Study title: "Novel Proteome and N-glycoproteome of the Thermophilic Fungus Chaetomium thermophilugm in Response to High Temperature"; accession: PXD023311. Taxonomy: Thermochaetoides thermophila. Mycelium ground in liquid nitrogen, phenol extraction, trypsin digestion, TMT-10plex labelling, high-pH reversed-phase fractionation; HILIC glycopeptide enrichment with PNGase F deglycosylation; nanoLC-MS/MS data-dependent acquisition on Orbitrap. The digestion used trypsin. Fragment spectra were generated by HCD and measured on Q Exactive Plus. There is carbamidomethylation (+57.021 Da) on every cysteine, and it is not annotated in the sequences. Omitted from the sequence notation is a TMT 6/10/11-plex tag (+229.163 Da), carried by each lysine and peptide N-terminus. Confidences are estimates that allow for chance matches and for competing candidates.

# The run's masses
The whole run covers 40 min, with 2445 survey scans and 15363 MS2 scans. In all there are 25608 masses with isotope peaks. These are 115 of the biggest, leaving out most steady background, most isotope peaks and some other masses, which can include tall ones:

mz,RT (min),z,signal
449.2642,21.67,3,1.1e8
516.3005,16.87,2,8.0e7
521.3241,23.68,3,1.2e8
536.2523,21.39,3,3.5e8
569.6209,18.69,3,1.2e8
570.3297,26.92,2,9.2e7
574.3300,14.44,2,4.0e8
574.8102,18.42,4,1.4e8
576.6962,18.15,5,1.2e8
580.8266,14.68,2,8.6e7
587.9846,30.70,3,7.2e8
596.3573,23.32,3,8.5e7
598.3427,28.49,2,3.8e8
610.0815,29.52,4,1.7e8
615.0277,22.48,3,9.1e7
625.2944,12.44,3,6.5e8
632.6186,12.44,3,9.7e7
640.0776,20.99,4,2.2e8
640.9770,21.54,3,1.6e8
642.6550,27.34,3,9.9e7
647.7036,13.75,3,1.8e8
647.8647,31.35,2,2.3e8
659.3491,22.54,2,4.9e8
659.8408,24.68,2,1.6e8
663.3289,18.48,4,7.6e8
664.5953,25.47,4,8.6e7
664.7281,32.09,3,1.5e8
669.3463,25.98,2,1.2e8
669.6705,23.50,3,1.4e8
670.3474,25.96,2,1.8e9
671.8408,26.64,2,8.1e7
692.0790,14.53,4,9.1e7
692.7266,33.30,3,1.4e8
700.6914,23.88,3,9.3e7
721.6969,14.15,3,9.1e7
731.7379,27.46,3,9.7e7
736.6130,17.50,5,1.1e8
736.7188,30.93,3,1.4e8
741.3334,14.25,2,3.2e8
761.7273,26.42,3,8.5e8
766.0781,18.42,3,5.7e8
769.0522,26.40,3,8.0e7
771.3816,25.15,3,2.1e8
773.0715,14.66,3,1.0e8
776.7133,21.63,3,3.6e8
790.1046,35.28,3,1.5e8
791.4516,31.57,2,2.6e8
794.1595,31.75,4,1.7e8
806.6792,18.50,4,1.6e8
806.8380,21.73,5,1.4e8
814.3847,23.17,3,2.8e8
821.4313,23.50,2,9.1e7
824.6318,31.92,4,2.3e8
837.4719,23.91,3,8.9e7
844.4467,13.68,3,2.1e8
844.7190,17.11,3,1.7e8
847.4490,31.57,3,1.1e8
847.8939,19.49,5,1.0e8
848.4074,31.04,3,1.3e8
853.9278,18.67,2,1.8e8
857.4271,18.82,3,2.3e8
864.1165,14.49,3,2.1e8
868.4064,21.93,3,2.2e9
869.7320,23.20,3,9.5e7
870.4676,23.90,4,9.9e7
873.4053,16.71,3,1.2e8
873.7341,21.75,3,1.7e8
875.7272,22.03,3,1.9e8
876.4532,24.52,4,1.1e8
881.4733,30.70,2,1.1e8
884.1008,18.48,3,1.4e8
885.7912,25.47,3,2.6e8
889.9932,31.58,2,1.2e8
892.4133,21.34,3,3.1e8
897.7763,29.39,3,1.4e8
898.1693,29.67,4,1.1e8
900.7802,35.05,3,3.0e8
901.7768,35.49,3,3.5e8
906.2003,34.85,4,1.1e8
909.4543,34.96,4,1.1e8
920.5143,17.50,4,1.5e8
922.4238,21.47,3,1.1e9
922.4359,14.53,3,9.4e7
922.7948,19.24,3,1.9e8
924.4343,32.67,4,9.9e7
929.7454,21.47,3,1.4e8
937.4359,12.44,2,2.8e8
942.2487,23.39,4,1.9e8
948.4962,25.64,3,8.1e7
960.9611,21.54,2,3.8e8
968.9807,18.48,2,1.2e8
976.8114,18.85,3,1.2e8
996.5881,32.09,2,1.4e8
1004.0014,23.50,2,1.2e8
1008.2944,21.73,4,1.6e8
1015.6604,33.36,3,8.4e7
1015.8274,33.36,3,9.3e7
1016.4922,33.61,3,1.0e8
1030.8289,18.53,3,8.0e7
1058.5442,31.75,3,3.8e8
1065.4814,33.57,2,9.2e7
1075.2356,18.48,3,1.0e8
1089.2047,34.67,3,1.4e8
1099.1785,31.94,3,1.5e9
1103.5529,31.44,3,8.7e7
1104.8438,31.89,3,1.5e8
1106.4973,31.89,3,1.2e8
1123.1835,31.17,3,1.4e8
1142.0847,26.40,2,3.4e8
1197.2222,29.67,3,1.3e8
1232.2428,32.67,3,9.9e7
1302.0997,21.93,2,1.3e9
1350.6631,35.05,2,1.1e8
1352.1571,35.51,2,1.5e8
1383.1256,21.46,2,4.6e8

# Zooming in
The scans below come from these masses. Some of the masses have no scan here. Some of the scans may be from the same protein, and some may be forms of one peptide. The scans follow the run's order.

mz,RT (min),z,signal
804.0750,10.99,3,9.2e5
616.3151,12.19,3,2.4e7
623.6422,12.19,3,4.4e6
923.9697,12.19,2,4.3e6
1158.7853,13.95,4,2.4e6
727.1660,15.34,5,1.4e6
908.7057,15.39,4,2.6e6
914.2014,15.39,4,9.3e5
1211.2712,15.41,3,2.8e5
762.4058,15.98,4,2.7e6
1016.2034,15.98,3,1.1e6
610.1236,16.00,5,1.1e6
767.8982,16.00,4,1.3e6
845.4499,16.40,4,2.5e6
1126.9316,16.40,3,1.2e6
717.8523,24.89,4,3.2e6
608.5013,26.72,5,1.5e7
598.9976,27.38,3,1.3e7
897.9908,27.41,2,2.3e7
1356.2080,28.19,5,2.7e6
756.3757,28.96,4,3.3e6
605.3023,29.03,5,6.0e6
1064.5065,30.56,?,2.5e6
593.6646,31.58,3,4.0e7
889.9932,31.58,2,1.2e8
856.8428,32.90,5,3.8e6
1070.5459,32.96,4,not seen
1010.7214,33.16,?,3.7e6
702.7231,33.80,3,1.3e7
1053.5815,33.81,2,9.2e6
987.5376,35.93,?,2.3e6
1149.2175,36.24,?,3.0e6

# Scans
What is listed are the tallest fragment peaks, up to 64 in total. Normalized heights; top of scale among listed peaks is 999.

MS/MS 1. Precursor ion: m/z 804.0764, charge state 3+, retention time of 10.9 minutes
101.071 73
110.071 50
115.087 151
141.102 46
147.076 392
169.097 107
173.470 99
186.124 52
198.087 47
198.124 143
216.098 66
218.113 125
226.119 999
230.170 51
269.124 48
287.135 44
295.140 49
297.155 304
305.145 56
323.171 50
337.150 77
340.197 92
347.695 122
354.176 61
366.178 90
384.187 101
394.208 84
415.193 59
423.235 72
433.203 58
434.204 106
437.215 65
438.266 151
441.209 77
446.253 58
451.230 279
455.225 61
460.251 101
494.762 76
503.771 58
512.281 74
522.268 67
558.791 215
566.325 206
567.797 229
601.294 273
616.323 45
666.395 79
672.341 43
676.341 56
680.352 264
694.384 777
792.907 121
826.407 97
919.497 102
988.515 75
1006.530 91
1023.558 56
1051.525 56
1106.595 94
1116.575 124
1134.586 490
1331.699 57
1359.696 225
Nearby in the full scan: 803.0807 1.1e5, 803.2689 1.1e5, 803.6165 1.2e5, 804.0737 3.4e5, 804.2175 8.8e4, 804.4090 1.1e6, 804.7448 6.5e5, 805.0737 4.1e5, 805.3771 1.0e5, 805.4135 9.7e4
Candidates, best first: {"AHQQPQSQPQPQPQPAQSAQ": "very high"}
Source protein: mRNA-capping enzyme subunit beta (CTHT_0018180, G0S2R4, Chaetomium thermophilum)
Explained peaks:
mz,ion
101.071,immonium Q
110.071,immonium H
141.102,int PA-28
147.076,y1
169.097,int PA
198.087,int QS-18
198.124,int QP-28
216.098,int QS
218.113,y2
226.119,int QP
230.170,tag ion
287.135,y3-18
297.155,int QPA
305.145,y3
323.171,int PQP
347.695,b4(2+)
354.176,int QQP
384.187,int PAQS
394.208,int PQPA
415.193,y4-18
433.203,y4
438.266,b2
441.209,int QPQS
451.230,int QPQP
455.225,int PAQSA
460.251,b6(2+)
494.762,b7-18(2+)
503.771,b7(2+)
522.268,int PQPAQ
558.791,b8-18(2+)
566.325,b3
567.797,b8(2+)
601.294,y6
616.323,b9(2+)
676.341,int PQPQPQ
680.352,b10(2+)
694.384,b4
792.907,b12(2+)
826.407,y8
919.497,b6
988.515,b7-18
1006.530,b7
1051.525,y10
1106.595,a8
1116.575,b8-18
1134.586,b8
1331.699,a10
1359.696,b10

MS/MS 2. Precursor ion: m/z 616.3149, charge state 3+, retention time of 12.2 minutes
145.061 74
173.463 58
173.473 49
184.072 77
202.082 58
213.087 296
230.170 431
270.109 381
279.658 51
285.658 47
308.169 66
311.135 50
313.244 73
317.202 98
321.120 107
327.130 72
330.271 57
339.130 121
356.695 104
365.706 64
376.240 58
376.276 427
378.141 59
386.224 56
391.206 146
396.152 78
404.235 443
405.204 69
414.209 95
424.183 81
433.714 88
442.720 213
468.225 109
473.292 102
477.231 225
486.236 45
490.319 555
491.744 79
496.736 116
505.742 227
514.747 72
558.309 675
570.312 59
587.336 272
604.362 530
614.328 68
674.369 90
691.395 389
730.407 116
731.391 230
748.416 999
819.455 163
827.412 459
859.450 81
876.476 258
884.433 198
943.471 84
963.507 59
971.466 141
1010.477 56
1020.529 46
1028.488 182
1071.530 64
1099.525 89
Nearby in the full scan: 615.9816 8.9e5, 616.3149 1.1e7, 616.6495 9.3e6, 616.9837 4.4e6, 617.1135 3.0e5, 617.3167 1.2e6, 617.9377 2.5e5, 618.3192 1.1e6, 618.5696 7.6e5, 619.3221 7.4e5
Candidates, best first: {"SSPGGPDGSGAGSNNK": "very high"}
Source protein: Metallo-beta-lactamase domain-containing protein (CTHT_0048770, G0SB38, Chaetomium thermophilum)
Explained peaks:
mz,ion
145.061,int GS
184.072,int SN-18
202.082,int SN
213.087,int PD
230.170,tag ion
270.109,int GPD
317.202,b1
327.130,int GGPD
365.706,y5-18(2+)
376.240,a2
376.276,y1
386.224,b2-18
404.235,b2
424.183,int PGGPD
473.292,a3
490.319,y2
558.309,b4
587.336,y3-17
604.362,y3
674.369,y4-17
691.395,y4
730.407,y5-18
731.391,y5-17
748.416,y5
819.455,y6
827.412,b7
859.450,y7-17
876.476,y7
884.433,b8
943.471,a9
963.507,y8
971.466,b9
1010.477,b10-18
1020.529,y9
1028.488,b10
1071.530,a11
1099.525,b11

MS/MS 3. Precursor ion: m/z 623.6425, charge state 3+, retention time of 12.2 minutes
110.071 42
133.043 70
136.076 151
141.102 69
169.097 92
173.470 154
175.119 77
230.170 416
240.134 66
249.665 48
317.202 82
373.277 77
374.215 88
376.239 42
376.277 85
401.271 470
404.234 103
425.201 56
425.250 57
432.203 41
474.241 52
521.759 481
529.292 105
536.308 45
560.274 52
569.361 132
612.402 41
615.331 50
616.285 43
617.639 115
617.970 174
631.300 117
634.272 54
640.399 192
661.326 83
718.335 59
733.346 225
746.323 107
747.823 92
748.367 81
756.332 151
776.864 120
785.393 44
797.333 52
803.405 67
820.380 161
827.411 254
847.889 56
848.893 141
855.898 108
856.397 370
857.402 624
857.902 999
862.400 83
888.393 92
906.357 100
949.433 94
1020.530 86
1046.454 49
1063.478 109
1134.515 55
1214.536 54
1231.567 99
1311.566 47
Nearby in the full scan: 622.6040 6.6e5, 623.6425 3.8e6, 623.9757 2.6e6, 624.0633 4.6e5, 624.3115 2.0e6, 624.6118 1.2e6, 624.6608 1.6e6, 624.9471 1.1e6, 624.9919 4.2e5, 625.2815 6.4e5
Candidates, best first: {"SSPGGPDGSGAGSNNK, carrying a sodium ion in place of a proton (+21.982 Da) at an undetermined site": "low"}
Source protein: Metallo-beta-lactamase domain-containing protein (CTHT_0048770, G0SB38, Chaetomium thermophilum), if the peptide is right
Explained peaks:
mz,ion
230.170,tag ion
317.202,b1
376.239,a2
376.277,y1
404.234,b2
615.331,b5
617.639,prec-18(3+)
617.970,prec-17(3+)
733.346,y14(2+)
776.864,y15(2+)
1020.530,y9

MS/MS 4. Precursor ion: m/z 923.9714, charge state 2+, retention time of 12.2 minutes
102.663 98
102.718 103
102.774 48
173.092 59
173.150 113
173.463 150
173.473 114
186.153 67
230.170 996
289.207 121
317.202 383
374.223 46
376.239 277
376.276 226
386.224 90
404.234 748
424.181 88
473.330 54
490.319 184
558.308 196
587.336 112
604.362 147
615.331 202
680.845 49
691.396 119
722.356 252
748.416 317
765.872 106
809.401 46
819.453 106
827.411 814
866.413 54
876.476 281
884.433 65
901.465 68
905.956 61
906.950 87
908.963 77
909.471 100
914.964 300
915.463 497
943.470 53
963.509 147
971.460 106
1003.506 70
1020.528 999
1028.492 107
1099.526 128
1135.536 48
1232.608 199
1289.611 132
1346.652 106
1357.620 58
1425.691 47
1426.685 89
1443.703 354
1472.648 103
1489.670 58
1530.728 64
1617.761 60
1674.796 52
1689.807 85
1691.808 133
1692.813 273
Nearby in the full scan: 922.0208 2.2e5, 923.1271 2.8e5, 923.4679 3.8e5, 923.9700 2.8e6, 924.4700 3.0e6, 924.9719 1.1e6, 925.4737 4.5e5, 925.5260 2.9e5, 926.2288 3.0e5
The same neutral mass as scan 2, at another charge and at about the same time. Shared peaks include scan 2's y2, y3, y4, y5, y6, y7, y8 and y9.
Candidates, best first: {"SSPGGPDGSGAGSNNK": "very high"}
Source protein: Metallo-beta-lactamase domain-containing protein (CTHT_0048770, G0SB38, Chaetomium thermophilum)
Explained peaks:
mz,ion
230.170,tag ion
289.207,a1
317.202,b1
376.239,a2
376.276,y1
386.224,b2-18
404.234,b2
424.181,int PGGPD
490.319,y2
558.308,b4
587.336,y3-17
604.362,y3
615.331,b5
691.396,y4
722.356,y14(2+)
748.416,y5
765.872,y15(2+)
809.401,b7-18
819.453,y6
827.411,b7
876.476,y7
884.433,b8
914.964,prec-18(2+)
915.463,prec-17(2+)
943.470,a9
963.509,y8
971.460,b9
1003.506,y9-17
1020.528,y9
1028.492,b10
1099.526,b11
1232.608,y11
1346.652,y13
1357.620,b14
1425.691,y14-18
1426.685,y14-17
1443.703,y14
1530.728,y15

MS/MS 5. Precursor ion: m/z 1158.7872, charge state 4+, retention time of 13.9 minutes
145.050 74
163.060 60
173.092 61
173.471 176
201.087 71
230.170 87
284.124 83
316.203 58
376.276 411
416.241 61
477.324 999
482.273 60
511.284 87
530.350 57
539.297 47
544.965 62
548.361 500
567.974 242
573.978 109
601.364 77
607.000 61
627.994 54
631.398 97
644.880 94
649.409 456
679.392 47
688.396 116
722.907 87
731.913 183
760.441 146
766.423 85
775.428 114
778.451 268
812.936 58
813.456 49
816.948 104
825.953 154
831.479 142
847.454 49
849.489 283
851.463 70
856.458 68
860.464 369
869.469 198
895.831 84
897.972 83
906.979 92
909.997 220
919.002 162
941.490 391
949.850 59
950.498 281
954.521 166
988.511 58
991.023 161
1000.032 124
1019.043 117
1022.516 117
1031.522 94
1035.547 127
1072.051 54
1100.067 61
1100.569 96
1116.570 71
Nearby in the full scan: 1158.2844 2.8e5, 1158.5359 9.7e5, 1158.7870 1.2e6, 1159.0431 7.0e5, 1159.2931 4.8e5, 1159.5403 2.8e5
Candidates, best first: unidentified

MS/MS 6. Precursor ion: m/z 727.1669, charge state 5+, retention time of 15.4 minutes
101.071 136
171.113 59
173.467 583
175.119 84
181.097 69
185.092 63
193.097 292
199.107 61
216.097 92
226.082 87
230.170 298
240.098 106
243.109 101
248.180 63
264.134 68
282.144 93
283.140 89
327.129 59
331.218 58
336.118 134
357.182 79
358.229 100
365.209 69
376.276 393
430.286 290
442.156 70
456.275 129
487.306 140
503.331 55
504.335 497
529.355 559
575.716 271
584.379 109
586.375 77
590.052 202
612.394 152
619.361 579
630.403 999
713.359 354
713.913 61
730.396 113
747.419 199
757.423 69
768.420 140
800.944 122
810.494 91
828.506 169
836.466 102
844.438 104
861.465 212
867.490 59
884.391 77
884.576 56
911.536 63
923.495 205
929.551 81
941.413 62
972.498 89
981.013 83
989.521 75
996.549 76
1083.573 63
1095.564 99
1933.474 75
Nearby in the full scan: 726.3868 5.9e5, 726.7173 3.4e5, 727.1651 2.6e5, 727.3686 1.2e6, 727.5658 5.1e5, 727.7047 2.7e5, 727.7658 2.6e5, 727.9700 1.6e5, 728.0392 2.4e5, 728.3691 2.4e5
Candidates, best first: {"TVVTPTTSTNQQGTRPDNDAGGSQQNQDQK": "high"}
Source protein: C2H2-type domain-containing protein (CTHT_0023120, G0S4Q1, Chaetomium thermophilum)
Explained peaks:
mz,ion
101.071,immonium Q
171.113,int TP-28
181.097,int TP-18
199.107,int TP
216.097,int TN
230.170,tag ion
243.109,int NQ
327.129,int PDN
331.218,b1
365.209,y4-18(2+)
376.276,y1
430.286,b2
442.156,int PDND
487.306,y2-17
504.335,y2
529.355,b3
612.394,b4-18
619.361,y3
630.403,b4
730.396,y4-17
747.419,y4
810.494,b6-18
828.506,b6
844.438,y5-17
861.465,y5
911.536,b7-18
929.551,b7
972.498,y6-17
989.521,y6

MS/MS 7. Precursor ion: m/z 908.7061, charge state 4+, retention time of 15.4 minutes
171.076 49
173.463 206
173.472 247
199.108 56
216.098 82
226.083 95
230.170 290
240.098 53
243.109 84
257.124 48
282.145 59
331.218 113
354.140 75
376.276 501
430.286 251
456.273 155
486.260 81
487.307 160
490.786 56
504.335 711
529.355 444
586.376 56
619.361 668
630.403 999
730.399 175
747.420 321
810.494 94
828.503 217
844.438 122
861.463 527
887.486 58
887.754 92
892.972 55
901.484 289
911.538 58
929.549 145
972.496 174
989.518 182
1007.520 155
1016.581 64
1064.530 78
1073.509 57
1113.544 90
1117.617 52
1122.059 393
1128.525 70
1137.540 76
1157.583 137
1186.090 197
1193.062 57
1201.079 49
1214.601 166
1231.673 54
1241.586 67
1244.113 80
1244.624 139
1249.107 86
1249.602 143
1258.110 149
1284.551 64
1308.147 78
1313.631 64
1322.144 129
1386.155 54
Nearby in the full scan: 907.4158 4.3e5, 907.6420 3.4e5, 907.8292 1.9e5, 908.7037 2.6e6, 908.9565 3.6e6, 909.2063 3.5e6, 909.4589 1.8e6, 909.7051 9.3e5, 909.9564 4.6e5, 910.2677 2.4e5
The same neutral mass as scan 6, at another charge and at about the same time. The peaks in common include scan 6's b6, b7, y1, y2, y3, y4, y5 and y6.
Candidates, best first: {"TVVTPTTSTNQQGTRPDNDAGGSQQNQDQK": "very high"}
Source protein: C2H2-type domain-containing protein (CTHT_0023120, G0S4Q1, Chaetomium thermophilum)
Explained peaks:
mz,ion
199.108,int TP
216.098,int TN
230.170,tag ion
243.109,int NQ
257.124,int QQ
331.218,b1
376.276,y1
430.286,b2
486.260,y6-18(2+)
487.307,y2-17
504.335,y2
529.355,b3
619.361,y3
630.403,b4
730.399,y4-17
747.420,y4
810.494,b6-18
828.503,b6
844.438,y5-17
861.463,y5
892.972,b15-17(2+)
901.484,b15(2+)
911.538,b7-18
929.549,b7
972.496,y6-17
989.518,y6
1007.520,b17(2+)
1016.581,b8
1113.544,b19-17(2+)
1122.059,b19(2+)
1128.525,y19-17(2+)
1157.583,b20(2+)
1186.090,b21(2+)
1201.079,y20(2+)
1214.601,b22(2+)
1231.673,b10
1249.107,b23-18(2+)
1249.602,b23-17(2+)
1258.110,b23(2+)
1313.631,b24-17(2+)
1322.144,b24(2+)

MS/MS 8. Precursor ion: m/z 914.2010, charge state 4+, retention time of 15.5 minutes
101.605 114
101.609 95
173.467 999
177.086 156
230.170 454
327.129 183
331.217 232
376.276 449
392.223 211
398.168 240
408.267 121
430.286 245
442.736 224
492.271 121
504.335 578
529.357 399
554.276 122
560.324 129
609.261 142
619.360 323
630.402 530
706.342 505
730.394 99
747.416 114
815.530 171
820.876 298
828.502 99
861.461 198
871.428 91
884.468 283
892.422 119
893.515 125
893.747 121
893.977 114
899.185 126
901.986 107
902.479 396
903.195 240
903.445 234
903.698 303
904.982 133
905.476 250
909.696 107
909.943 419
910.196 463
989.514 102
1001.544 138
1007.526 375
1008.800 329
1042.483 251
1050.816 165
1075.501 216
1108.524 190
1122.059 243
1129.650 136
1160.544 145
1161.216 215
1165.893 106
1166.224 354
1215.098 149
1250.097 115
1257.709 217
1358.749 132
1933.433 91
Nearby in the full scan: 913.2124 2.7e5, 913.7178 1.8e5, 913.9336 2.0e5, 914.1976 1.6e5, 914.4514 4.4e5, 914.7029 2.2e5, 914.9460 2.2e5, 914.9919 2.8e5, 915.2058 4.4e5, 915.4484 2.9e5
Candidates, best first: no peptide assigned

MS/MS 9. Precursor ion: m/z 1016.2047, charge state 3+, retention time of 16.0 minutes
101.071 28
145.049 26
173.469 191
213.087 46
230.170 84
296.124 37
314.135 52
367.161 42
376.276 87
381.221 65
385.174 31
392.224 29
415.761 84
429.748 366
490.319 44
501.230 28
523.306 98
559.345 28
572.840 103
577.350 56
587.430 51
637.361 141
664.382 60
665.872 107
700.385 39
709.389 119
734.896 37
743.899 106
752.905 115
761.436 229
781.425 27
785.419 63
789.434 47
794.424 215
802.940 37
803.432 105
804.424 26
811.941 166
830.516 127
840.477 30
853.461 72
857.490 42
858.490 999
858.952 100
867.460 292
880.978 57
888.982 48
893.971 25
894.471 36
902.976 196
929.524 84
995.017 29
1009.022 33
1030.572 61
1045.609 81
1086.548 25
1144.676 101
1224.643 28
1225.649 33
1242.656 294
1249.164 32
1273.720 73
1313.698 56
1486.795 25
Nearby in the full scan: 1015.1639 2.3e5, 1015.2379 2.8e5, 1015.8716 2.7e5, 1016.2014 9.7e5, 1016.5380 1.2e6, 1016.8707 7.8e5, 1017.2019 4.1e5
Candidates, best first: {"KAGDSGAVEGSSTQAPDTAPPSSNK": "very high"}
Source protein: Uncharacterized protein (CTHT_0028460, G0S7Q6, Chaetomium thermophilum)
Explained peaks:
mz,ion
101.071,immonium Q
213.087,int PD
230.170,tag ion
296.124,int PDT-18
314.135,int PDT
376.276,y1
381.221,y5(2+)
385.174,int APDT
415.761,b4(2+)
429.748,y6(2+)
490.319,y2
523.306,b7(2+)
559.345,y3-18
572.840,b8(2+)
577.350,y3
587.430,b1
637.361,b9(2+)
664.382,y4
665.872,b10(2+)
700.385,b11-18(2+)
709.389,b11(2+)
743.899,b12-18(2+)
752.905,b12(2+)
761.436,y5
794.424,b13-18(2+)
803.432,b13(2+)
830.516,b4
840.477,y6-18
858.490,y6
858.952,b14-17(2+)
867.460,b14(2+)
893.971,b15-18(2+)
894.471,b15-17(2+)
902.976,b15(2+)
929.524,y7
1009.022,b17(2+)
1030.572,y8
1045.609,b7
1086.548,b19-17(2+)
1144.676,b8
1224.643,y10-18
1225.649,y10-18 iso1
1242.656,y10
1273.720,b9
1313.698,y11
1486.795,b12-18

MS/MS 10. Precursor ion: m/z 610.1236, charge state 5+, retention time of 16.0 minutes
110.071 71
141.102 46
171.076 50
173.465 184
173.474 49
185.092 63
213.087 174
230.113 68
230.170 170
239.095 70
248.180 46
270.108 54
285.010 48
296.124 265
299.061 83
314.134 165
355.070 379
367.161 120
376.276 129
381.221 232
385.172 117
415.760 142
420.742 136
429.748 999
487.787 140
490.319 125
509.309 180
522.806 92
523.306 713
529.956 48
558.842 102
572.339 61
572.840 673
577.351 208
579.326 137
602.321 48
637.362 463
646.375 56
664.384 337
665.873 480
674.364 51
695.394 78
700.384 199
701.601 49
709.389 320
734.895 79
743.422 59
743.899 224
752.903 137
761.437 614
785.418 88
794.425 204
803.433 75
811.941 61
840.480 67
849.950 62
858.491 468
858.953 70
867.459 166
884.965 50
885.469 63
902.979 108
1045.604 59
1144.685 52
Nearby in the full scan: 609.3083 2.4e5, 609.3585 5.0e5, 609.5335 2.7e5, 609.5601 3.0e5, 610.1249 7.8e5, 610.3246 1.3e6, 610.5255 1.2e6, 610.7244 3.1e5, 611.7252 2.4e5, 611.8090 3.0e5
Same neutral mass as scan 9, at another charge and at about the same time. Recurring here: that scan's y1, y2, y3, y4, y5, y5(2+), y6 and y6(2+).
Candidates, best first: {"KAGDSGAVEGSSTQAPDTAPPSSNK": "very high"}
Source protein: Uncharacterized protein (CTHT_0028460, G0S7Q6, Chaetomium thermophilum)
Explained peaks:
mz,ion
185.092,int PS
213.087,int PD
230.113,int TQ
230.170,tag ion
296.124,int PDT-18
314.134,int PDT
376.276,y1
381.221,y5(2+)
385.172,int APDT
415.760,b4(2+)
420.742,y6-18(2+)
429.748,y6(2+)
487.787,b6(2+)
490.319,y2
523.306,b7(2+)
572.840,b8(2+)
577.351,y3
637.362,b9(2+)
646.375,y4-18
664.384,y4
665.873,b10(2+)
700.384,b11-18(2+)
709.389,b11(2+)
743.422,y5-18
743.899,b12-18(2+)
752.903,b12(2+)
761.437,y5
794.425,b13-18(2+)
803.433,b13(2+)
840.480,y6-18
858.491,y6
858.953,b14-17(2+)
867.459,b14(2+)
902.979,b15(2+)
1045.604,b7

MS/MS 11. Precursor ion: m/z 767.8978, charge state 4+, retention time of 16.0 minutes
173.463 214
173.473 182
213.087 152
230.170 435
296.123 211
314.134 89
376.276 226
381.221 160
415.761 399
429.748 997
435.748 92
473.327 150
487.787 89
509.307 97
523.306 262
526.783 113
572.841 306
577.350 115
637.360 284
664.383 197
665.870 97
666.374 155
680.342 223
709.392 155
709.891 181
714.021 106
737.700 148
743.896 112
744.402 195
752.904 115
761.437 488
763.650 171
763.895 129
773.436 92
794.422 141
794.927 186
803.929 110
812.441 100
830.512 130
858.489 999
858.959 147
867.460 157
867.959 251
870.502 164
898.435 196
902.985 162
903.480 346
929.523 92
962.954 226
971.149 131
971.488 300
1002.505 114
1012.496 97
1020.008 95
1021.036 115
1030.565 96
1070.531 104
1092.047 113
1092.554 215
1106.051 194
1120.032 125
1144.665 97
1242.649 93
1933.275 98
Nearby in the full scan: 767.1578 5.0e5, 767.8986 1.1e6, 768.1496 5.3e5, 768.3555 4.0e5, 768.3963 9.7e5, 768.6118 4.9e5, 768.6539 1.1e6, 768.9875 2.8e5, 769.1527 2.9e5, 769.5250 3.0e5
Against scan 9, the neutral mass is about 21.97 Da heavier. The peaks in common include scan 9's y3, y4, y5, y5(2+), y6, y6(2+), y7 and y8. Moved by the same mass, divided by the ion's charge: that scan's b17(2+) to 1020.008.
Candidates, best first: {"KAGDSGAVEGSSTQAPDTAPPSSNK with a sodium ion in place of a proton (+21.982 Da); the site is not settled": "high"}
Source protein: Uncharacterized protein (CTHT_0028460, G0S7Q6, Chaetomium thermophilum)
Explained peaks:
mz,ion
230.170,tag ion
376.276,y1
381.221,y5(2+)
415.761,b4(2+)
429.748,y6(2+)
487.787,b6(2+)
523.306,b7(2+)
572.841,b8(2+)
577.350,y3
637.360,b9(2+)
664.383,y4
665.870,b10(2+)
666.374,b10(2+) iso1
709.392,b11(2+)
709.891,b11(2+) iso1
743.896,b12-18(2+)
744.402,y5-17
752.904,b12(2+)
761.437,y5
763.650,prec-17(4+)
763.895,prec-17(4+) iso1
794.422,b13-18(2+)
794.927,b13-18(2+) iso1
830.512,b4
858.489,y6
867.460,b14(2+)
867.959,b14(2+) iso1
898.435,y16(2+)
902.985,b15(2+)
903.480,b15(2+) iso1
929.523,y7
962.954,y17(2+)
1012.496,y18(2+)
1020.008,b17(2+)
1030.565,y8
1070.531,b18(2+)
1106.051,b19(2+)
1120.032,y21(2+)
1144.665,b8

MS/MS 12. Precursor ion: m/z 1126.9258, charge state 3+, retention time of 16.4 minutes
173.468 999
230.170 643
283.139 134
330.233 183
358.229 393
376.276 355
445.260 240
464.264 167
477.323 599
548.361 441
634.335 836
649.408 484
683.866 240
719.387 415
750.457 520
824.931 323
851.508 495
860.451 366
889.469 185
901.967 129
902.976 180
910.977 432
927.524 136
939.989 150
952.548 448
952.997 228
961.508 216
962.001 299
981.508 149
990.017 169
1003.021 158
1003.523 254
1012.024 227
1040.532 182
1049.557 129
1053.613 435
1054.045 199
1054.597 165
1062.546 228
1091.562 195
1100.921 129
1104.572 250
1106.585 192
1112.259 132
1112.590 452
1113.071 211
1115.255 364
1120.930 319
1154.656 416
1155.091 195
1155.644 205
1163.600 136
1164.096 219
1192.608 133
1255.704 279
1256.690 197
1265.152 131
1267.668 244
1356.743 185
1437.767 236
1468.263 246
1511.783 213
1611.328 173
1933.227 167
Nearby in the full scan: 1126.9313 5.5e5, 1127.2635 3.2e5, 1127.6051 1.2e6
Candidates, best first: {"QSPTQRPQDVAPNATTTTTTTTTTTATK": "very high"}
Source protein: Uncharacterized protein (CTHT_0053480, G0SDY8, Chaetomium thermophilum)
Explained peaks:
mz,ion
230.170,tag ion
283.139,int APN
330.233,a1
358.229,b1
376.276,y1
445.260,b2
464.264,b6(2+)
477.323,y2
548.361,y3
634.335,b9(2+)
649.408,y4
683.866,b10(2+)
719.387,b11(2+)
750.457,y5
824.931,b13(2+)
851.508,y6
860.451,b14(2+)
901.967,b15-18(2+)
910.977,b15(2+)
927.524,b6
952.548,y7
952.997,b16-17(2+)
961.508,b16(2+)
962.001,b16(2+) iso1
1003.021,b17-18(2+)
1003.523,b17-17(2+)
1012.024,b17(2+)
1054.045,b18-17(2+)
1062.546,b18(2+)
1104.572,b19-17(2+)
1113.071,b19(2+)
1120.930,prec-18(3+)
1154.656,y9
1155.091,b20-17(2+)
1163.600,b20(2+)
1164.096,b20(2+) iso1
1255.704,y10
1267.668,b9
1356.743,y11
1437.767,b11

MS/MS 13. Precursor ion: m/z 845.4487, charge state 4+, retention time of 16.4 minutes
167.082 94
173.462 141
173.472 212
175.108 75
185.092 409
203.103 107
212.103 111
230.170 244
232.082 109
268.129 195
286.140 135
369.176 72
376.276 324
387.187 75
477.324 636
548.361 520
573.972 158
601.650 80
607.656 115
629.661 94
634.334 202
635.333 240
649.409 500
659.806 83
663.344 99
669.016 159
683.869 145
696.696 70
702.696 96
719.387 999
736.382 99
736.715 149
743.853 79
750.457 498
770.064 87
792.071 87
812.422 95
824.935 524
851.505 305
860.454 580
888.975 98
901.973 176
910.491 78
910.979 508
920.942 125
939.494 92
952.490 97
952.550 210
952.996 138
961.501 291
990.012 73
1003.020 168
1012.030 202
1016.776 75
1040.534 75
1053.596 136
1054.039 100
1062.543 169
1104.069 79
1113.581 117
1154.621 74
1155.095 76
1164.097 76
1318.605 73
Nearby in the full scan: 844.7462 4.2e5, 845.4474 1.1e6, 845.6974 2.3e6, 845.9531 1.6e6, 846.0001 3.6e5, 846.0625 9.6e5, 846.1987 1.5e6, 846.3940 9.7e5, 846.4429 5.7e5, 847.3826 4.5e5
The same neutral mass as scan 12, in a different charge state and at about the same time. Recurring here: that scan's b18(2+), y1, y2, y3, y4, y5, y6 and y7.
Candidates, best first: {"QSPTQRPQDVAPNATTTTTTTTTTTATK": "very high"}
Source protein: Uncharacterized protein (CTHT_0053480, G0SDY8, Chaetomium thermophilum)
Explained peaks:
mz,ion
167.082,int SP-18
175.108,int TT-28
185.092,int SP
203.103,int TT
212.103,int PN
230.170,tag ion
268.129,int SPT-18
286.140,int SPT
376.276,y1
477.324,y2
548.361,y3
634.334,b9(2+)
649.409,y4
683.869,b10(2+)
719.387,b11(2+)
750.457,y5
824.935,b13(2+)
851.505,y6
860.454,b14(2+)
901.973,b15-18(2+)
910.491,b6-17
910.979,b15(2+)
952.490,b16-18(2+)
952.550,y7
952.996,b16-17(2+)
961.501,b16(2+)
1003.020,b17-18(2+)
1012.030,b17(2+)
1053.596,y8
1054.039,b18-17(2+)
1062.543,b18(2+)
1104.069,b19-18(2+)

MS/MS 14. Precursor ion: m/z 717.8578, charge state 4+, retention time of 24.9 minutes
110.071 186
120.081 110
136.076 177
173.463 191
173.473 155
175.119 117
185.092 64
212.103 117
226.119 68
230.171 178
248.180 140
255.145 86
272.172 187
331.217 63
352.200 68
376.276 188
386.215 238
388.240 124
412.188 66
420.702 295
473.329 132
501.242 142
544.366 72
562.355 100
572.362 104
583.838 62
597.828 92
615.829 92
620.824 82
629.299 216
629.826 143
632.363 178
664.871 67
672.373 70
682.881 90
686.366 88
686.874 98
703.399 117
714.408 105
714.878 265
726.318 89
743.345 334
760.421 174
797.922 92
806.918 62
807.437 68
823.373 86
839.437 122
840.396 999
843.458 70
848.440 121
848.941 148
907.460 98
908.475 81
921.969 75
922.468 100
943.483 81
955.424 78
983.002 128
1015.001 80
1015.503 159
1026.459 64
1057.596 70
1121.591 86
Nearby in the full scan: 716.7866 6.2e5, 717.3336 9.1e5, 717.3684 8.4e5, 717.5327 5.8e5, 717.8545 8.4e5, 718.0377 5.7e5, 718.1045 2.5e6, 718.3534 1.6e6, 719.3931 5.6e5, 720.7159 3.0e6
Candidates, best first: {"TGPFAGM[+15.9949]ITHLGPSTEADPNQDNPR": "high"}
Source protein: Tyrosinase copper-binding domain-containing protein (CTHT_0018720, G0S2W4, Chaetomium thermophilum)
Explained peaks:
mz,ion
110.071,immonium H
120.081,immonium F
175.119,y1
185.092,int PS
212.103,int PN
230.171,tag ion
255.145,y2-17
272.172,y2
331.217,b1
352.200,int ITH
386.215,y3
388.240,b2
412.188,y7-17(2+)
420.702,y7(2+)
501.242,y4
620.824,b10-18(2+)
629.299,y5
629.826,b10(2+)
632.363,b4
686.366,b11(2+)
686.874,b11(2+) iso1
703.399,b5
714.878,b12(2+)
726.318,y6-17
743.345,y6
760.421,b6
797.922,b14-18(2+)
806.918,b14(2+)
823.373,y7-17
840.396,y7
843.458,b7-64
848.440,b15-18(2+)
848.941,b15-18(2+) iso1
907.460,b7
921.969,b16(2+)
922.468,b16(2+) iso1
955.424,y8
1015.001,b18(2+)
1015.503,b18(2+) iso1
1026.459,y9
1121.591,b9

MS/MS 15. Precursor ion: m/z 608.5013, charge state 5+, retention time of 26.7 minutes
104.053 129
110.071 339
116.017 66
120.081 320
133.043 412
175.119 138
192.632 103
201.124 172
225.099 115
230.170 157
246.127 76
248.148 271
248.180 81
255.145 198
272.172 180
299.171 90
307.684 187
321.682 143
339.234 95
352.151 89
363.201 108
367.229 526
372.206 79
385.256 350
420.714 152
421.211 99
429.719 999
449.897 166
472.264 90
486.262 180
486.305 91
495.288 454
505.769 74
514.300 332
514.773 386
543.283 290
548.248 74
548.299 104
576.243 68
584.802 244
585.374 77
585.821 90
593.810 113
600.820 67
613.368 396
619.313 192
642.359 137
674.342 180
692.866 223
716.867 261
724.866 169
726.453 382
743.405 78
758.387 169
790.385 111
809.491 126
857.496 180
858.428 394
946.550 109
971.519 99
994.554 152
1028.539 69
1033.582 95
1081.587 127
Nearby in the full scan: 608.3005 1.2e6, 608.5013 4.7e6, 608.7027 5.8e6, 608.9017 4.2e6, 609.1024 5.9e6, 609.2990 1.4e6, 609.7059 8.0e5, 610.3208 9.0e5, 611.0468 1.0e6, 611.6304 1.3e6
Candidates, best first: {"HQFTDLGGTCLM[+15.9949]PN[+0.9840]HSHMLVELPR via the M+2 peak": "low", "HQFTDLGGTCLM[+15.9949]PNHSHMLVELPR via the M+3 peak": "very low"}
Either deamidation, or the instrument picked a heavier isotope.
Source protein: Pyrroloquinoline quinone-dependent pyranose dehydrogenase beta-propeller domain-containing protein (CTHT_0064430, G0SEP0, Chaetomium thermophilum)
Explained peaks under the best match:
mz,ion
104.053,immonium M
110.071,immonium H
120.081,immonium F
133.043,immonium C(cam)
175.119,y1
225.099,int HS
230.170,tag ion
248.148,b2(2+)
255.145,y2-17
272.172,y2
321.682,b3(2+)
339.234,a1
363.201,b4-18(2+)
367.229,b1
372.206,b4(2+)
385.256,y3
420.714,b5-18(2+)
421.211,b5-17(2+)
429.719,b5(2+)
486.262,b6(2+)
495.288,b2
505.769,b7-18(2+)
514.300,y4
514.773,b7(2+)
543.283,b8(2+)
584.802,b9-18(2+)
593.810,b9(2+)
600.820,y10-18(2+)
613.368,y5
642.359,b3
726.453,y6
743.405,b4
857.496,y7
858.428,b5
971.519,b6
994.554,y8
1028.539,b7
1081.587,y9

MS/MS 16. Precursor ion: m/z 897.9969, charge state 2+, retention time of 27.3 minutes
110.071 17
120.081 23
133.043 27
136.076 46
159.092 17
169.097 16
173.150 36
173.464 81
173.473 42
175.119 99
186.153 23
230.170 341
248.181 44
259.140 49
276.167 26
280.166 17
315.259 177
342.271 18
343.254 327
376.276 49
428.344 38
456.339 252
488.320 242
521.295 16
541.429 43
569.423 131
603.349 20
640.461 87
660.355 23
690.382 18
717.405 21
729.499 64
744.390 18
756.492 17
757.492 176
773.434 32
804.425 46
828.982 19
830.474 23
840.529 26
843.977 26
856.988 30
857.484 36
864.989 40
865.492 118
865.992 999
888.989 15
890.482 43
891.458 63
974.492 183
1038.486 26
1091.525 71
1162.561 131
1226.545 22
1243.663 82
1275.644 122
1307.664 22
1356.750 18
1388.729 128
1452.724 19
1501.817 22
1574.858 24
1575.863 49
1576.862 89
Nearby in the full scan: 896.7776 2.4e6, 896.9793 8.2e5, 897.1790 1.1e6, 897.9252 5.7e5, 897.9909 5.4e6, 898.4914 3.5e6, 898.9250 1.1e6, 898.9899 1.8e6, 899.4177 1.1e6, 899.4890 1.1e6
Candidates, best first: {"IIIANM[+15.9949]SNSDLVTR via the M+3 peak": "high", "IIIAN[+0.9840]M[+15.9949]SNSDLVTR via the M+2 peak": "very low"}
Either deamidation, or the instrument picked a heavier isotope.
Source protein: Pyrroloquinoline quinone-dependent pyranose dehydrogenase beta-propeller domain-containing protein (CTHT_0064430, G0SEP0, Chaetomium thermophilum)
Explained peaks under the best match:
mz,ion
175.119,y1
230.170,tag ion
259.140,y2-17
276.167,y2
315.259,a1
343.254,b1
428.344,a2
456.339,b2
488.320,y4
541.429,a3
569.423,b3
603.349,y5
640.461,b4
690.382,y6
804.425,y7
891.458,y8
974.492,y9-64
1038.486,y9

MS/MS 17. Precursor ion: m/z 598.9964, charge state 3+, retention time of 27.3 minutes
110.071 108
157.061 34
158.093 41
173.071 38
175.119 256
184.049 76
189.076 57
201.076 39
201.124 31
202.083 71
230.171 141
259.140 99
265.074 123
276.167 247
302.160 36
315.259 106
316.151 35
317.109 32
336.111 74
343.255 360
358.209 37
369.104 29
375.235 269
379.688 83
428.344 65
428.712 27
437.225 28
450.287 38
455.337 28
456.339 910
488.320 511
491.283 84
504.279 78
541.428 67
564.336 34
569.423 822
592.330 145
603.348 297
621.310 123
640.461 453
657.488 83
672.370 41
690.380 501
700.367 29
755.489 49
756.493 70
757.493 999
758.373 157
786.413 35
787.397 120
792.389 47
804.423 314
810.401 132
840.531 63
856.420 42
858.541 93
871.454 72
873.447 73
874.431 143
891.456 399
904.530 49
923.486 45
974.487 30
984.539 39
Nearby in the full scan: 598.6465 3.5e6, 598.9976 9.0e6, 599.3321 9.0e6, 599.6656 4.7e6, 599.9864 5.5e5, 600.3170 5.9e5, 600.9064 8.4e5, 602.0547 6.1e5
Candidates, best first: {"IIIAN[+0.9840]M[+15.9949]SNSDLVTR via the M+2 peak": "high"}
Source protein: Pyrroloquinoline quinone-dependent pyranose dehydrogenase beta-propeller domain-containing protein (CTHT_0064430, G0SEP0, Chaetomium thermophilum)
Explained peaks:
mz,ion
158.093,y1-17
175.119,y1
201.124,int VT
202.083,int SN
230.171,tag ion
259.140,y2-17
276.167,y2
315.259,a1
316.151,int SDL
317.109,int NSD
343.255,b1
358.209,y3-17
375.235,y3
428.344,a2
437.225,y8-18(2+)
456.339,b2
488.320,y4
541.428,a3
569.423,b3
592.330,prec-18(3+)
603.348,y5
640.461,b4
672.370,y6-18
690.380,y6
755.489,b5
756.493,b5 iso1
757.493,b5 iso2
786.413,y7-18
787.397,y7-17
804.423,y7
873.447,y8-18
874.431,y8-17
891.456,y8
974.487,y9-64

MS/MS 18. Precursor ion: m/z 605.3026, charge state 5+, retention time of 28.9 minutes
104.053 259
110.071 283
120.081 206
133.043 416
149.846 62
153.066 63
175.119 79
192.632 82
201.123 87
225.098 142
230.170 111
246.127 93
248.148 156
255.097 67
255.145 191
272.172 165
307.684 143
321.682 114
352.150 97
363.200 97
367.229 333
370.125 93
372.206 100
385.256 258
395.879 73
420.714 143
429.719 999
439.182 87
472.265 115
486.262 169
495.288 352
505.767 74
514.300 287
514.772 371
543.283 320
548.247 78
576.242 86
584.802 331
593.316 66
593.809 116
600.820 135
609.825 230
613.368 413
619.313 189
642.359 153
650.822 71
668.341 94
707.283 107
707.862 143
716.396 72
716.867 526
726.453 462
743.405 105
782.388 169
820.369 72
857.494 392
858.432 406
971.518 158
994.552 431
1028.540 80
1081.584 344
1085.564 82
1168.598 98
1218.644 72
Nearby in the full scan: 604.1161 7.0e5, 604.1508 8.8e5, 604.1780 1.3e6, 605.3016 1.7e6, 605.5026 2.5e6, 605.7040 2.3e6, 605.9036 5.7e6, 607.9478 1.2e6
Candidates, best first: {"HQFTDLGGTCLMPN[+0.9840]HSHMLVELPR via the M+2 peak": "moderate", "HQFTDLGGTCLMPNHSHMLVELPR via the M+3 peak": "very low"}
Either deamidation, or the instrument picked a heavier isotope.
Source protein: Pyrroloquinoline quinone-dependent pyranose dehydrogenase beta-propeller domain-containing protein (CTHT_0064430, G0SEP0, Chaetomium thermophilum)
Explained peaks under the best match:
mz,ion
104.053,immonium M
110.071,immonium H
120.081,immonium F
133.043,immonium C(cam)
175.119,y1
225.098,int HS
230.170,tag ion
248.148,b2(2+)
255.145,y2-17
272.172,y2
321.682,b3(2+)
363.200,b4-18(2+)
367.229,b1
372.206,b4(2+)
385.256,y3
420.714,b5-18(2+)
429.719,b5(2+)
486.262,b6(2+)
495.288,b2
505.767,b7-18(2+)
514.300,y4
514.772,b7(2+)
543.283,b8(2+)
584.802,b9-18(2+)
593.809,b9(2+)
600.820,y10-18(2+)
609.825,y10(2+)
613.368,y5
642.359,b3
726.453,y6
743.405,b4
857.494,y7
858.432,b5
971.518,b6
994.552,y8
1028.540,b7
1081.584,y9
1085.564,b8
1168.598,b9-18
1218.644,y10

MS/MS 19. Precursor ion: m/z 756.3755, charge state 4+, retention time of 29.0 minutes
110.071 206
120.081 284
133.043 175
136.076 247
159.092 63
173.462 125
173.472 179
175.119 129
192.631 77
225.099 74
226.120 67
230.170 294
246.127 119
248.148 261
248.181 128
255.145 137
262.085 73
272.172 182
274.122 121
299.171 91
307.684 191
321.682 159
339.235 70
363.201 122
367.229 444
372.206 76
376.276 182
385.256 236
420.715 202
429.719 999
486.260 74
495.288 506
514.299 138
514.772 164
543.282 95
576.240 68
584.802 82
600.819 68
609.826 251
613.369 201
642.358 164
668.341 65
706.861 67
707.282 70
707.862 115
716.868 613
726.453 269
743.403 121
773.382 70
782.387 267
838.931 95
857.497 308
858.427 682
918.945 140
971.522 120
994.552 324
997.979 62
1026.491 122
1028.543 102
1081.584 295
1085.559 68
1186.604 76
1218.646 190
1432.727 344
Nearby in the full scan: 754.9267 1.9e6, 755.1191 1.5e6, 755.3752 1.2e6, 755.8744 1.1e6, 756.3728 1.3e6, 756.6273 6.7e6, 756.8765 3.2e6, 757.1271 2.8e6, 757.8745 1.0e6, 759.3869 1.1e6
Candidates, best first: {"HQFTDLGGTCLMPN[+0.9840]HSHMLVELPR via the M+2 peak": "moderate", "HQFTDLGGTCLMPNHSHMLVELPR via the M+3 peak": "very low"}
Either deamidation, or the instrument picked a heavier isotope.
Source protein: Pyrroloquinoline quinone-dependent pyranose dehydrogenase beta-propeller domain-containing protein (CTHT_0064430, G0SEP0, Chaetomium thermophilum)
Explained peaks under the best match:
mz,ion
110.071,immonium H
120.081,immonium F
133.043,immonium C(cam)
175.119,y1
225.099,int HS
230.170,tag ion
246.127,int CL-28
248.148,b2(2+)
255.145,y2-17
262.085,int TC
272.172,y2
274.122,int CL
321.682,b3(2+)
339.235,a1
363.201,b4-18(2+)
367.229,b1
372.206,b4(2+)
385.256,y3
420.715,b5-18(2+)
429.719,b5(2+)
486.260,b6(2+)
495.288,b2
514.299,y4
514.772,b7(2+)
543.282,b8(2+)
584.802,b9-18(2+)
600.819,y10-18(2+)
609.826,y10(2+)
613.369,y5
642.358,b3
706.861,y12-18(2+)
726.453,y6
743.403,b4
857.497,y7
858.427,b5
971.522,b6
994.552,y8
1028.543,b7
1081.584,y9
1085.559,b8
1186.604,b9
1218.646,y10

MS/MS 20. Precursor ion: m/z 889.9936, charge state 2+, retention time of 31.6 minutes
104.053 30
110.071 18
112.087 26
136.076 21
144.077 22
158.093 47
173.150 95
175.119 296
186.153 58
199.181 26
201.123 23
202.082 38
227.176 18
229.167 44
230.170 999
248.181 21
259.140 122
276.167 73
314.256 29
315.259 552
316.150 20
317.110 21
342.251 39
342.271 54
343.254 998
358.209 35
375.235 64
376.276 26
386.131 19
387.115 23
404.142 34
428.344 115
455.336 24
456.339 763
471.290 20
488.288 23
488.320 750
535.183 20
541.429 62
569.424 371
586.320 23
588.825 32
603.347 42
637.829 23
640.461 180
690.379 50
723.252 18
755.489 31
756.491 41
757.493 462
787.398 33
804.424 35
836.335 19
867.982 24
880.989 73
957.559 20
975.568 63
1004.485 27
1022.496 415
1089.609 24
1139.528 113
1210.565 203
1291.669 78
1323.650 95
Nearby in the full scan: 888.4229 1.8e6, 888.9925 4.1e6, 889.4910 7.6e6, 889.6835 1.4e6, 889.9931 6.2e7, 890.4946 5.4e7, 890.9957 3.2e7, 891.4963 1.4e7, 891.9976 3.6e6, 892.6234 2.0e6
Candidates, best first: {"IIIAN[+0.9840]MSNSDLVTR via the M+2 peak": "high"}
Source protein: Pyrroloquinoline quinone-dependent pyranose dehydrogenase beta-propeller domain-containing protein (CTHT_0064430, G0SEP0, Chaetomium thermophilum)
Explained peaks:
mz,ion
104.053,immonium M
112.087,immonium R-17
158.093,y1-17
175.119,y1
199.181,int II-28
201.123,int VT
202.082,int SN
227.176,int II
230.170,tag ion
259.140,y2-17
276.167,y2
315.259,a1
316.150,int SDL
317.110,int NSD
343.254,b1
358.209,y3-17
375.235,y3
404.142,int SNSD
428.344,a2
456.339,b2
471.290,y4-17
488.320,y4
541.429,a3
569.424,b3
586.320,y5-17
603.347,y5
640.461,b4
690.379,y6
755.489,b5
756.491,b5 iso1
757.493,b5 iso2
787.398,y7-17
804.424,y7
1004.485,y9-18
1022.496,y9

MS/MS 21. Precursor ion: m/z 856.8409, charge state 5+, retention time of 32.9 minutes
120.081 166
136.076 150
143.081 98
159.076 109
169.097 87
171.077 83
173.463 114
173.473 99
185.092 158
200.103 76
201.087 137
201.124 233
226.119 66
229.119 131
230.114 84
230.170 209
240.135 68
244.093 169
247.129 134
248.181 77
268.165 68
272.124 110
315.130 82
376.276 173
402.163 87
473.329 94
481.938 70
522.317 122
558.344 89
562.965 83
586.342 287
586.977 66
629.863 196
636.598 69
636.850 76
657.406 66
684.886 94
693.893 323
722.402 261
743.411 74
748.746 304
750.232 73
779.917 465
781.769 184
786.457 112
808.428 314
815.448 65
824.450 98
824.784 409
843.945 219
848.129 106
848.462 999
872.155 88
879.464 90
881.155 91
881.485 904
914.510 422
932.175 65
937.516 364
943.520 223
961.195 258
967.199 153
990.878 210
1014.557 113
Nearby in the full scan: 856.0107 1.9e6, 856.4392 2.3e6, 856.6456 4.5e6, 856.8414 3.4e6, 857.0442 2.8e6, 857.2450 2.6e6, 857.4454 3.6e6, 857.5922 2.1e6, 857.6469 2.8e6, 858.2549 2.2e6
Candidates, best first: {"KAEQQQSQGN[+0.9840]GAAEKVEAVVSAAAAESTTTSAQDLD via the M+1 peak": "moderate", "KAEQQQSQGN[+0.9840]GAAEKVEAVVSAAAAESTTTSAQ[+0.9840]DLD": "very low"}
Either deamidation, or the instrument picked a heavier isotope.
Source protein: Putative phosphatidylinositol transporter protein (CTHT_0017550, G0S2K5, Chaetomium thermophilum)
Explained peaks under the best match:
mz,ion
143.081,int AA
159.076,int SA
200.103,int AQ
201.087,int AE
229.119,y2-18
230.114,int SAA
230.170,tag ion
244.093,int QD
247.129,y2
272.124,int AAE
315.130,int AQD
402.163,int SAQD
522.317,b5(2+)
558.344,int AEK
586.342,b6(2+)
629.863,b7(2+)
684.886,b8-18(2+)
693.893,b8(2+)
722.402,b9(2+)
748.746,b15(3+)
779.917,b10(2+)
781.769,b16(3+)
808.428,b11(2+)
824.784,b17(3+)
843.945,b12(2+)
848.462,b18(3+)
879.464,b13(2+)
881.485,b19(3+)
914.510,b20(3+)
943.520,b21(3+)
967.199,b22(3+)
990.878,b23(3+)
1014.557,b24(3+)

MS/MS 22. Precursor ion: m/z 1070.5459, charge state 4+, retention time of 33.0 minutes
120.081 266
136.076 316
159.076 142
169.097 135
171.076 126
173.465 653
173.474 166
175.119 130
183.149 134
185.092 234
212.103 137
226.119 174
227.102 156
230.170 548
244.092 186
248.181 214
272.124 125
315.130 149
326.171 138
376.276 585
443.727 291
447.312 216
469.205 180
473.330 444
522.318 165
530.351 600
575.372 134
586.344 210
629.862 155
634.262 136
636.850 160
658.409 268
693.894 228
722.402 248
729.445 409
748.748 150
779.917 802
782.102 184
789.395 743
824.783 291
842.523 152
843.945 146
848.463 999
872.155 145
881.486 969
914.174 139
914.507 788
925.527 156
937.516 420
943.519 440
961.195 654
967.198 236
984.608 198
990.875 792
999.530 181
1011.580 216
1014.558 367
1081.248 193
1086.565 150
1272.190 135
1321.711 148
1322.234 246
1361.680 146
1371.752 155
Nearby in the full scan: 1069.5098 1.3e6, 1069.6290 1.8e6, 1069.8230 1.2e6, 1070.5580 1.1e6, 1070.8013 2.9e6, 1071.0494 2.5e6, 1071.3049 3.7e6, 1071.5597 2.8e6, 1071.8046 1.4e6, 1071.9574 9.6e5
Candidates, best first: {"KAEQQQSQGN[+0.9840]GAAEKVEAVVSAAAAESTTTSAQDLD": "high"}
Source protein: Putative phosphatidylinositol transporter protein (CTHT_0017550, G0S2K5, Chaetomium thermophilum)
Explained peaks:
mz,ion
230.170,tag ion
244.092,int N[+0.9840]GA
272.124,int AAE
315.130,int AQD
522.318,b5(2+)
586.344,b6(2+)
629.862,b7(2+)
693.894,b8(2+)
722.402,b9(2+)
748.748,b15(3+)
779.917,b10(2+)
824.783,b17(3+)
843.945,b12(2+)
848.463,b18(3+)
881.486,b19(3+)
914.507,b20(3+)
943.519,b21(3+)
967.198,b22(3+)
990.875,b23(3+)
1014.558,b24(3+)
1081.248,b26(3+)
1272.190,b18(2+)
1321.711,b19(2+)

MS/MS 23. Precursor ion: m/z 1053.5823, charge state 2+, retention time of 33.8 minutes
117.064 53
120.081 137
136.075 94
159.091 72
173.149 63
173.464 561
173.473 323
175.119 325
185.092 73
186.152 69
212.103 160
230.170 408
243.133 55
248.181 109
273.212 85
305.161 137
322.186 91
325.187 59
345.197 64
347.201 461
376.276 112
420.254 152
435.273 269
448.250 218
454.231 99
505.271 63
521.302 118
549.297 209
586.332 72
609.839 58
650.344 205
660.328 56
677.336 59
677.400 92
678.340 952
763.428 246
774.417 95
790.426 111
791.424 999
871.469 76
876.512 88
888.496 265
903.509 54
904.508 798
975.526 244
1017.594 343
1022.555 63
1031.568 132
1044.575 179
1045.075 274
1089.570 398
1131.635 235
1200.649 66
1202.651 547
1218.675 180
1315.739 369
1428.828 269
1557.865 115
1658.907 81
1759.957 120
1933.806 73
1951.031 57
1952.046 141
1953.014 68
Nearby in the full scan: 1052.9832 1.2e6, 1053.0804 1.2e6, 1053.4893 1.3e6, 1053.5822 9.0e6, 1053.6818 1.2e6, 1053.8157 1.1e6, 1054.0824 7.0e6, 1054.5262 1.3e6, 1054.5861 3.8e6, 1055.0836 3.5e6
Candidates, best first: {"N[+0.9840]TTELILNSPNIEIFR via the M+2 peak": "high"}
Source protein: Tyrosinase copper-binding domain-containing protein (CTHT_0018720, G0S2W4, Chaetomium thermophilum)
Explained peaks:
mz,ion
120.081,immonium F
175.119,y1
230.170,tag ion
305.161,y2-17
322.186,y2
325.187,int PNI
345.197,b1
435.273,y3
454.231,int PNIE
677.400,y5
774.417,y6-17
871.469,y7-17
888.496,y7
975.526,y8
1089.570,y9
1202.651,y10
1315.739,y11
1428.828,y12
1557.865,y13
1658.907,y14
1759.957,y15

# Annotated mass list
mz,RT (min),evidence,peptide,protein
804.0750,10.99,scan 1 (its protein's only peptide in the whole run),AHQQPQSQPQPQPQPAQSAQ,mRNA-capping enzyme subunit beta (G0S2R4) (rests on one peptide)
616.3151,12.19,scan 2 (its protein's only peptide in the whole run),SSPGGPDGSGAGSNNK,Metallo-beta-lactamase domain-containing protein (G0SB38) (rests on one peptide)
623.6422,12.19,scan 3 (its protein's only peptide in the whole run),SSPGGPDGSGAGSNNK with a sodium ion in place of a proton (+21.982 Da) (unlocalised) (only a guess),"Metallo-beta-lactamase domain-containing protein (G0SB38), if the peptide is right (rests on one peptide)"
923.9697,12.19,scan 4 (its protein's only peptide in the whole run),SSPGGPDGSGAGSNNK,Metallo-beta-lactamase domain-containing protein (G0SB38) (rests on one peptide)
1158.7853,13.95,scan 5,not assigned,-
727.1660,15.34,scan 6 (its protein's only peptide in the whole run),TVVTPTTSTNQQGTRPDNDAGGSQQNQDQK,C2H2-type domain-containing protein (G0S4Q1) (rests on one peptide)
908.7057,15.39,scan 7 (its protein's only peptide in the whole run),TVVTPTTSTNQQGTRPDNDAGGSQQNQDQK,C2H2-type domain-containing protein (G0S4Q1) (rests on one peptide)
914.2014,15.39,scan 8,not assigned,-
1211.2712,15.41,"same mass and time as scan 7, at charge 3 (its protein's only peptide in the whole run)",TVVTPTTSTNQQGTRPDNDAGGSQQNQDQK,C2H2-type domain-containing protein (G0S4Q1) (rests on one peptide)
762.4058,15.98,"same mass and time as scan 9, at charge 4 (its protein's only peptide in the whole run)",KAGDSGAVEGSSTQAPDTAPPSSNK,Uncharacterized protein (G0S7Q6) (rests on one peptide)
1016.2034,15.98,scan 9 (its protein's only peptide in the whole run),KAGDSGAVEGSSTQAPDTAPPSSNK,Uncharacterized protein (G0S7Q6) (rests on one peptide)
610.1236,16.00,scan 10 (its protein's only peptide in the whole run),KAGDSGAVEGSSTQAPDTAPPSSNK,Uncharacterized protein (G0S7Q6) (rests on one peptide)
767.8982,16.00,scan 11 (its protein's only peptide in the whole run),KAGDSGAVEGSSTQAPDTAPPSSNK with a sodium ion in place of a proton (+21.982 Da) (unlocalised),Uncharacterized protein (G0S7Q6) (rests on one peptide)
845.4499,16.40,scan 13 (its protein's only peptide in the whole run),QSPTQRPQDVAPNATTTTTTTTTTTATK,Uncharacterized protein (G0SDY8) (rests on one peptide)
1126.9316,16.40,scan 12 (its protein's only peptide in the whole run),QSPTQRPQDVAPNATTTTTTTTTTTATK,Uncharacterized protein (G0SDY8) (rests on one peptide)
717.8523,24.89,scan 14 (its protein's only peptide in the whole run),TGPFAGM[+15.9949]ITHLGPSTEADPNQDNPR,Tyrosinase copper-binding domain-containing protein (G0S2W4) (rests on one peptide)
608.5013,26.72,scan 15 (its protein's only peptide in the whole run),HQFTDLGGTCLM[+15.9949]PN[+0.9840]HSHMLVELPR via the M+2 peak (uncertain),Pyrroloquinoline quinone-dependent pyranose dehydrogenase beta-propeller domain-containing protein (G0SEP0) (rests on one peptide)
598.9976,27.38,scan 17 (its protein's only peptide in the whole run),IIIAN[+0.9840]M[+15.9949]SNSDLVTR via the M+2 peak,Pyrroloquinoline quinone-dependent pyranose dehydrogenase beta-propeller domain-containing protein (G0SEP0) (rests on one peptide)
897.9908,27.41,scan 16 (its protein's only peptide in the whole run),IIIANM[+15.9949]SNSDLVTR via the M+3 peak,Pyrroloquinoline quinone-dependent pyranose dehydrogenase beta-propeller domain-containing protein (G0SEP0) (rests on one peptide)
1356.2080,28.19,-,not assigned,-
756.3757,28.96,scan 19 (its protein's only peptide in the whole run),HQFTDLGGTCLMPN[+0.9840]HSHMLVELPR via the M+2 peak (uncertain),Pyrroloquinoline quinone-dependent pyranose dehydrogenase beta-propeller domain-containing protein (G0SEP0) (rests on one peptide)
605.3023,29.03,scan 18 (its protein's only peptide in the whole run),HQFTDLGGTCLMPN[+0.9840]HSHMLVELPR via the M+2 peak (uncertain),Pyrroloquinoline quinone-dependent pyranose dehydrogenase beta-propeller domain-containing protein (G0SEP0) (rests on one peptide)
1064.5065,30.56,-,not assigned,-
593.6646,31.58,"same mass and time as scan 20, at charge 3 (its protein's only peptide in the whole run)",IIIAN[+0.9840]MSNSDLVTR via the M+2 peak,Pyrroloquinoline quinone-dependent pyranose dehydrogenase beta-propeller domain-containing protein (G0SEP0) (rests on one peptide)
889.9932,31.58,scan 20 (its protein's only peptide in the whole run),IIIAN[+0.9840]MSNSDLVTR via the M+2 peak,Pyrroloquinoline quinone-dependent pyranose dehydrogenase beta-propeller domain-containing protein (G0SEP0) (rests on one peptide)
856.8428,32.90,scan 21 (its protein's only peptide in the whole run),KAEQQQSQGN[+0.9840]GAAEKVEAVVSAAAAESTTTSAQDLD via the M+1 peak (uncertain),Putative phosphatidylinositol transporter protein (G0S2K5) (rests on one peptide)
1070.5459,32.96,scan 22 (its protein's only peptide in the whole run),KAEQQQSQGN[+0.9840]GAAEKVEAVVSAAAAESTTTSAQDLD,Putative phosphatidylinositol transporter protein (G0S2K5) (rests on one peptide)
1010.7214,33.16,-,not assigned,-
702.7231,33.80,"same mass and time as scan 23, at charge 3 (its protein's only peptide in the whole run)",N[+0.9840]TTELILNSPNIEIFR via the M+2 peak,Tyrosinase copper-binding domain-containing protein (G0S2W4) (rests on one peptide)
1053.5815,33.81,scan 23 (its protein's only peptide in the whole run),N[+0.9840]TTELILNSPNIEIFR via the M+2 peak,Tyrosinase copper-binding domain-containing protein (G0S2W4) (rests on one peptide)
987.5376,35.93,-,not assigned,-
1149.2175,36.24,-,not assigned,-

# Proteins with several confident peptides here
- Scans 14 and 23: 2 peptides of Tyrosinase copper-binding domain-containing protein (CTHT_0018720, G0S2W4, Chaetomium thermophilum). These scans cover residues 209-233 and 252-267 of its 382 residues.
- Scans 15, 16, 17, 18, 19 and 20: 2 peptides of Pyrroloquinoline quinone-dependent pyranose dehydrogenase beta-propeller domain-containing protein (CTHT_0064430, G0SEP0, Chaetomium thermophilum). These scans cover residues 75-98 and 138-151 of its 467 residues.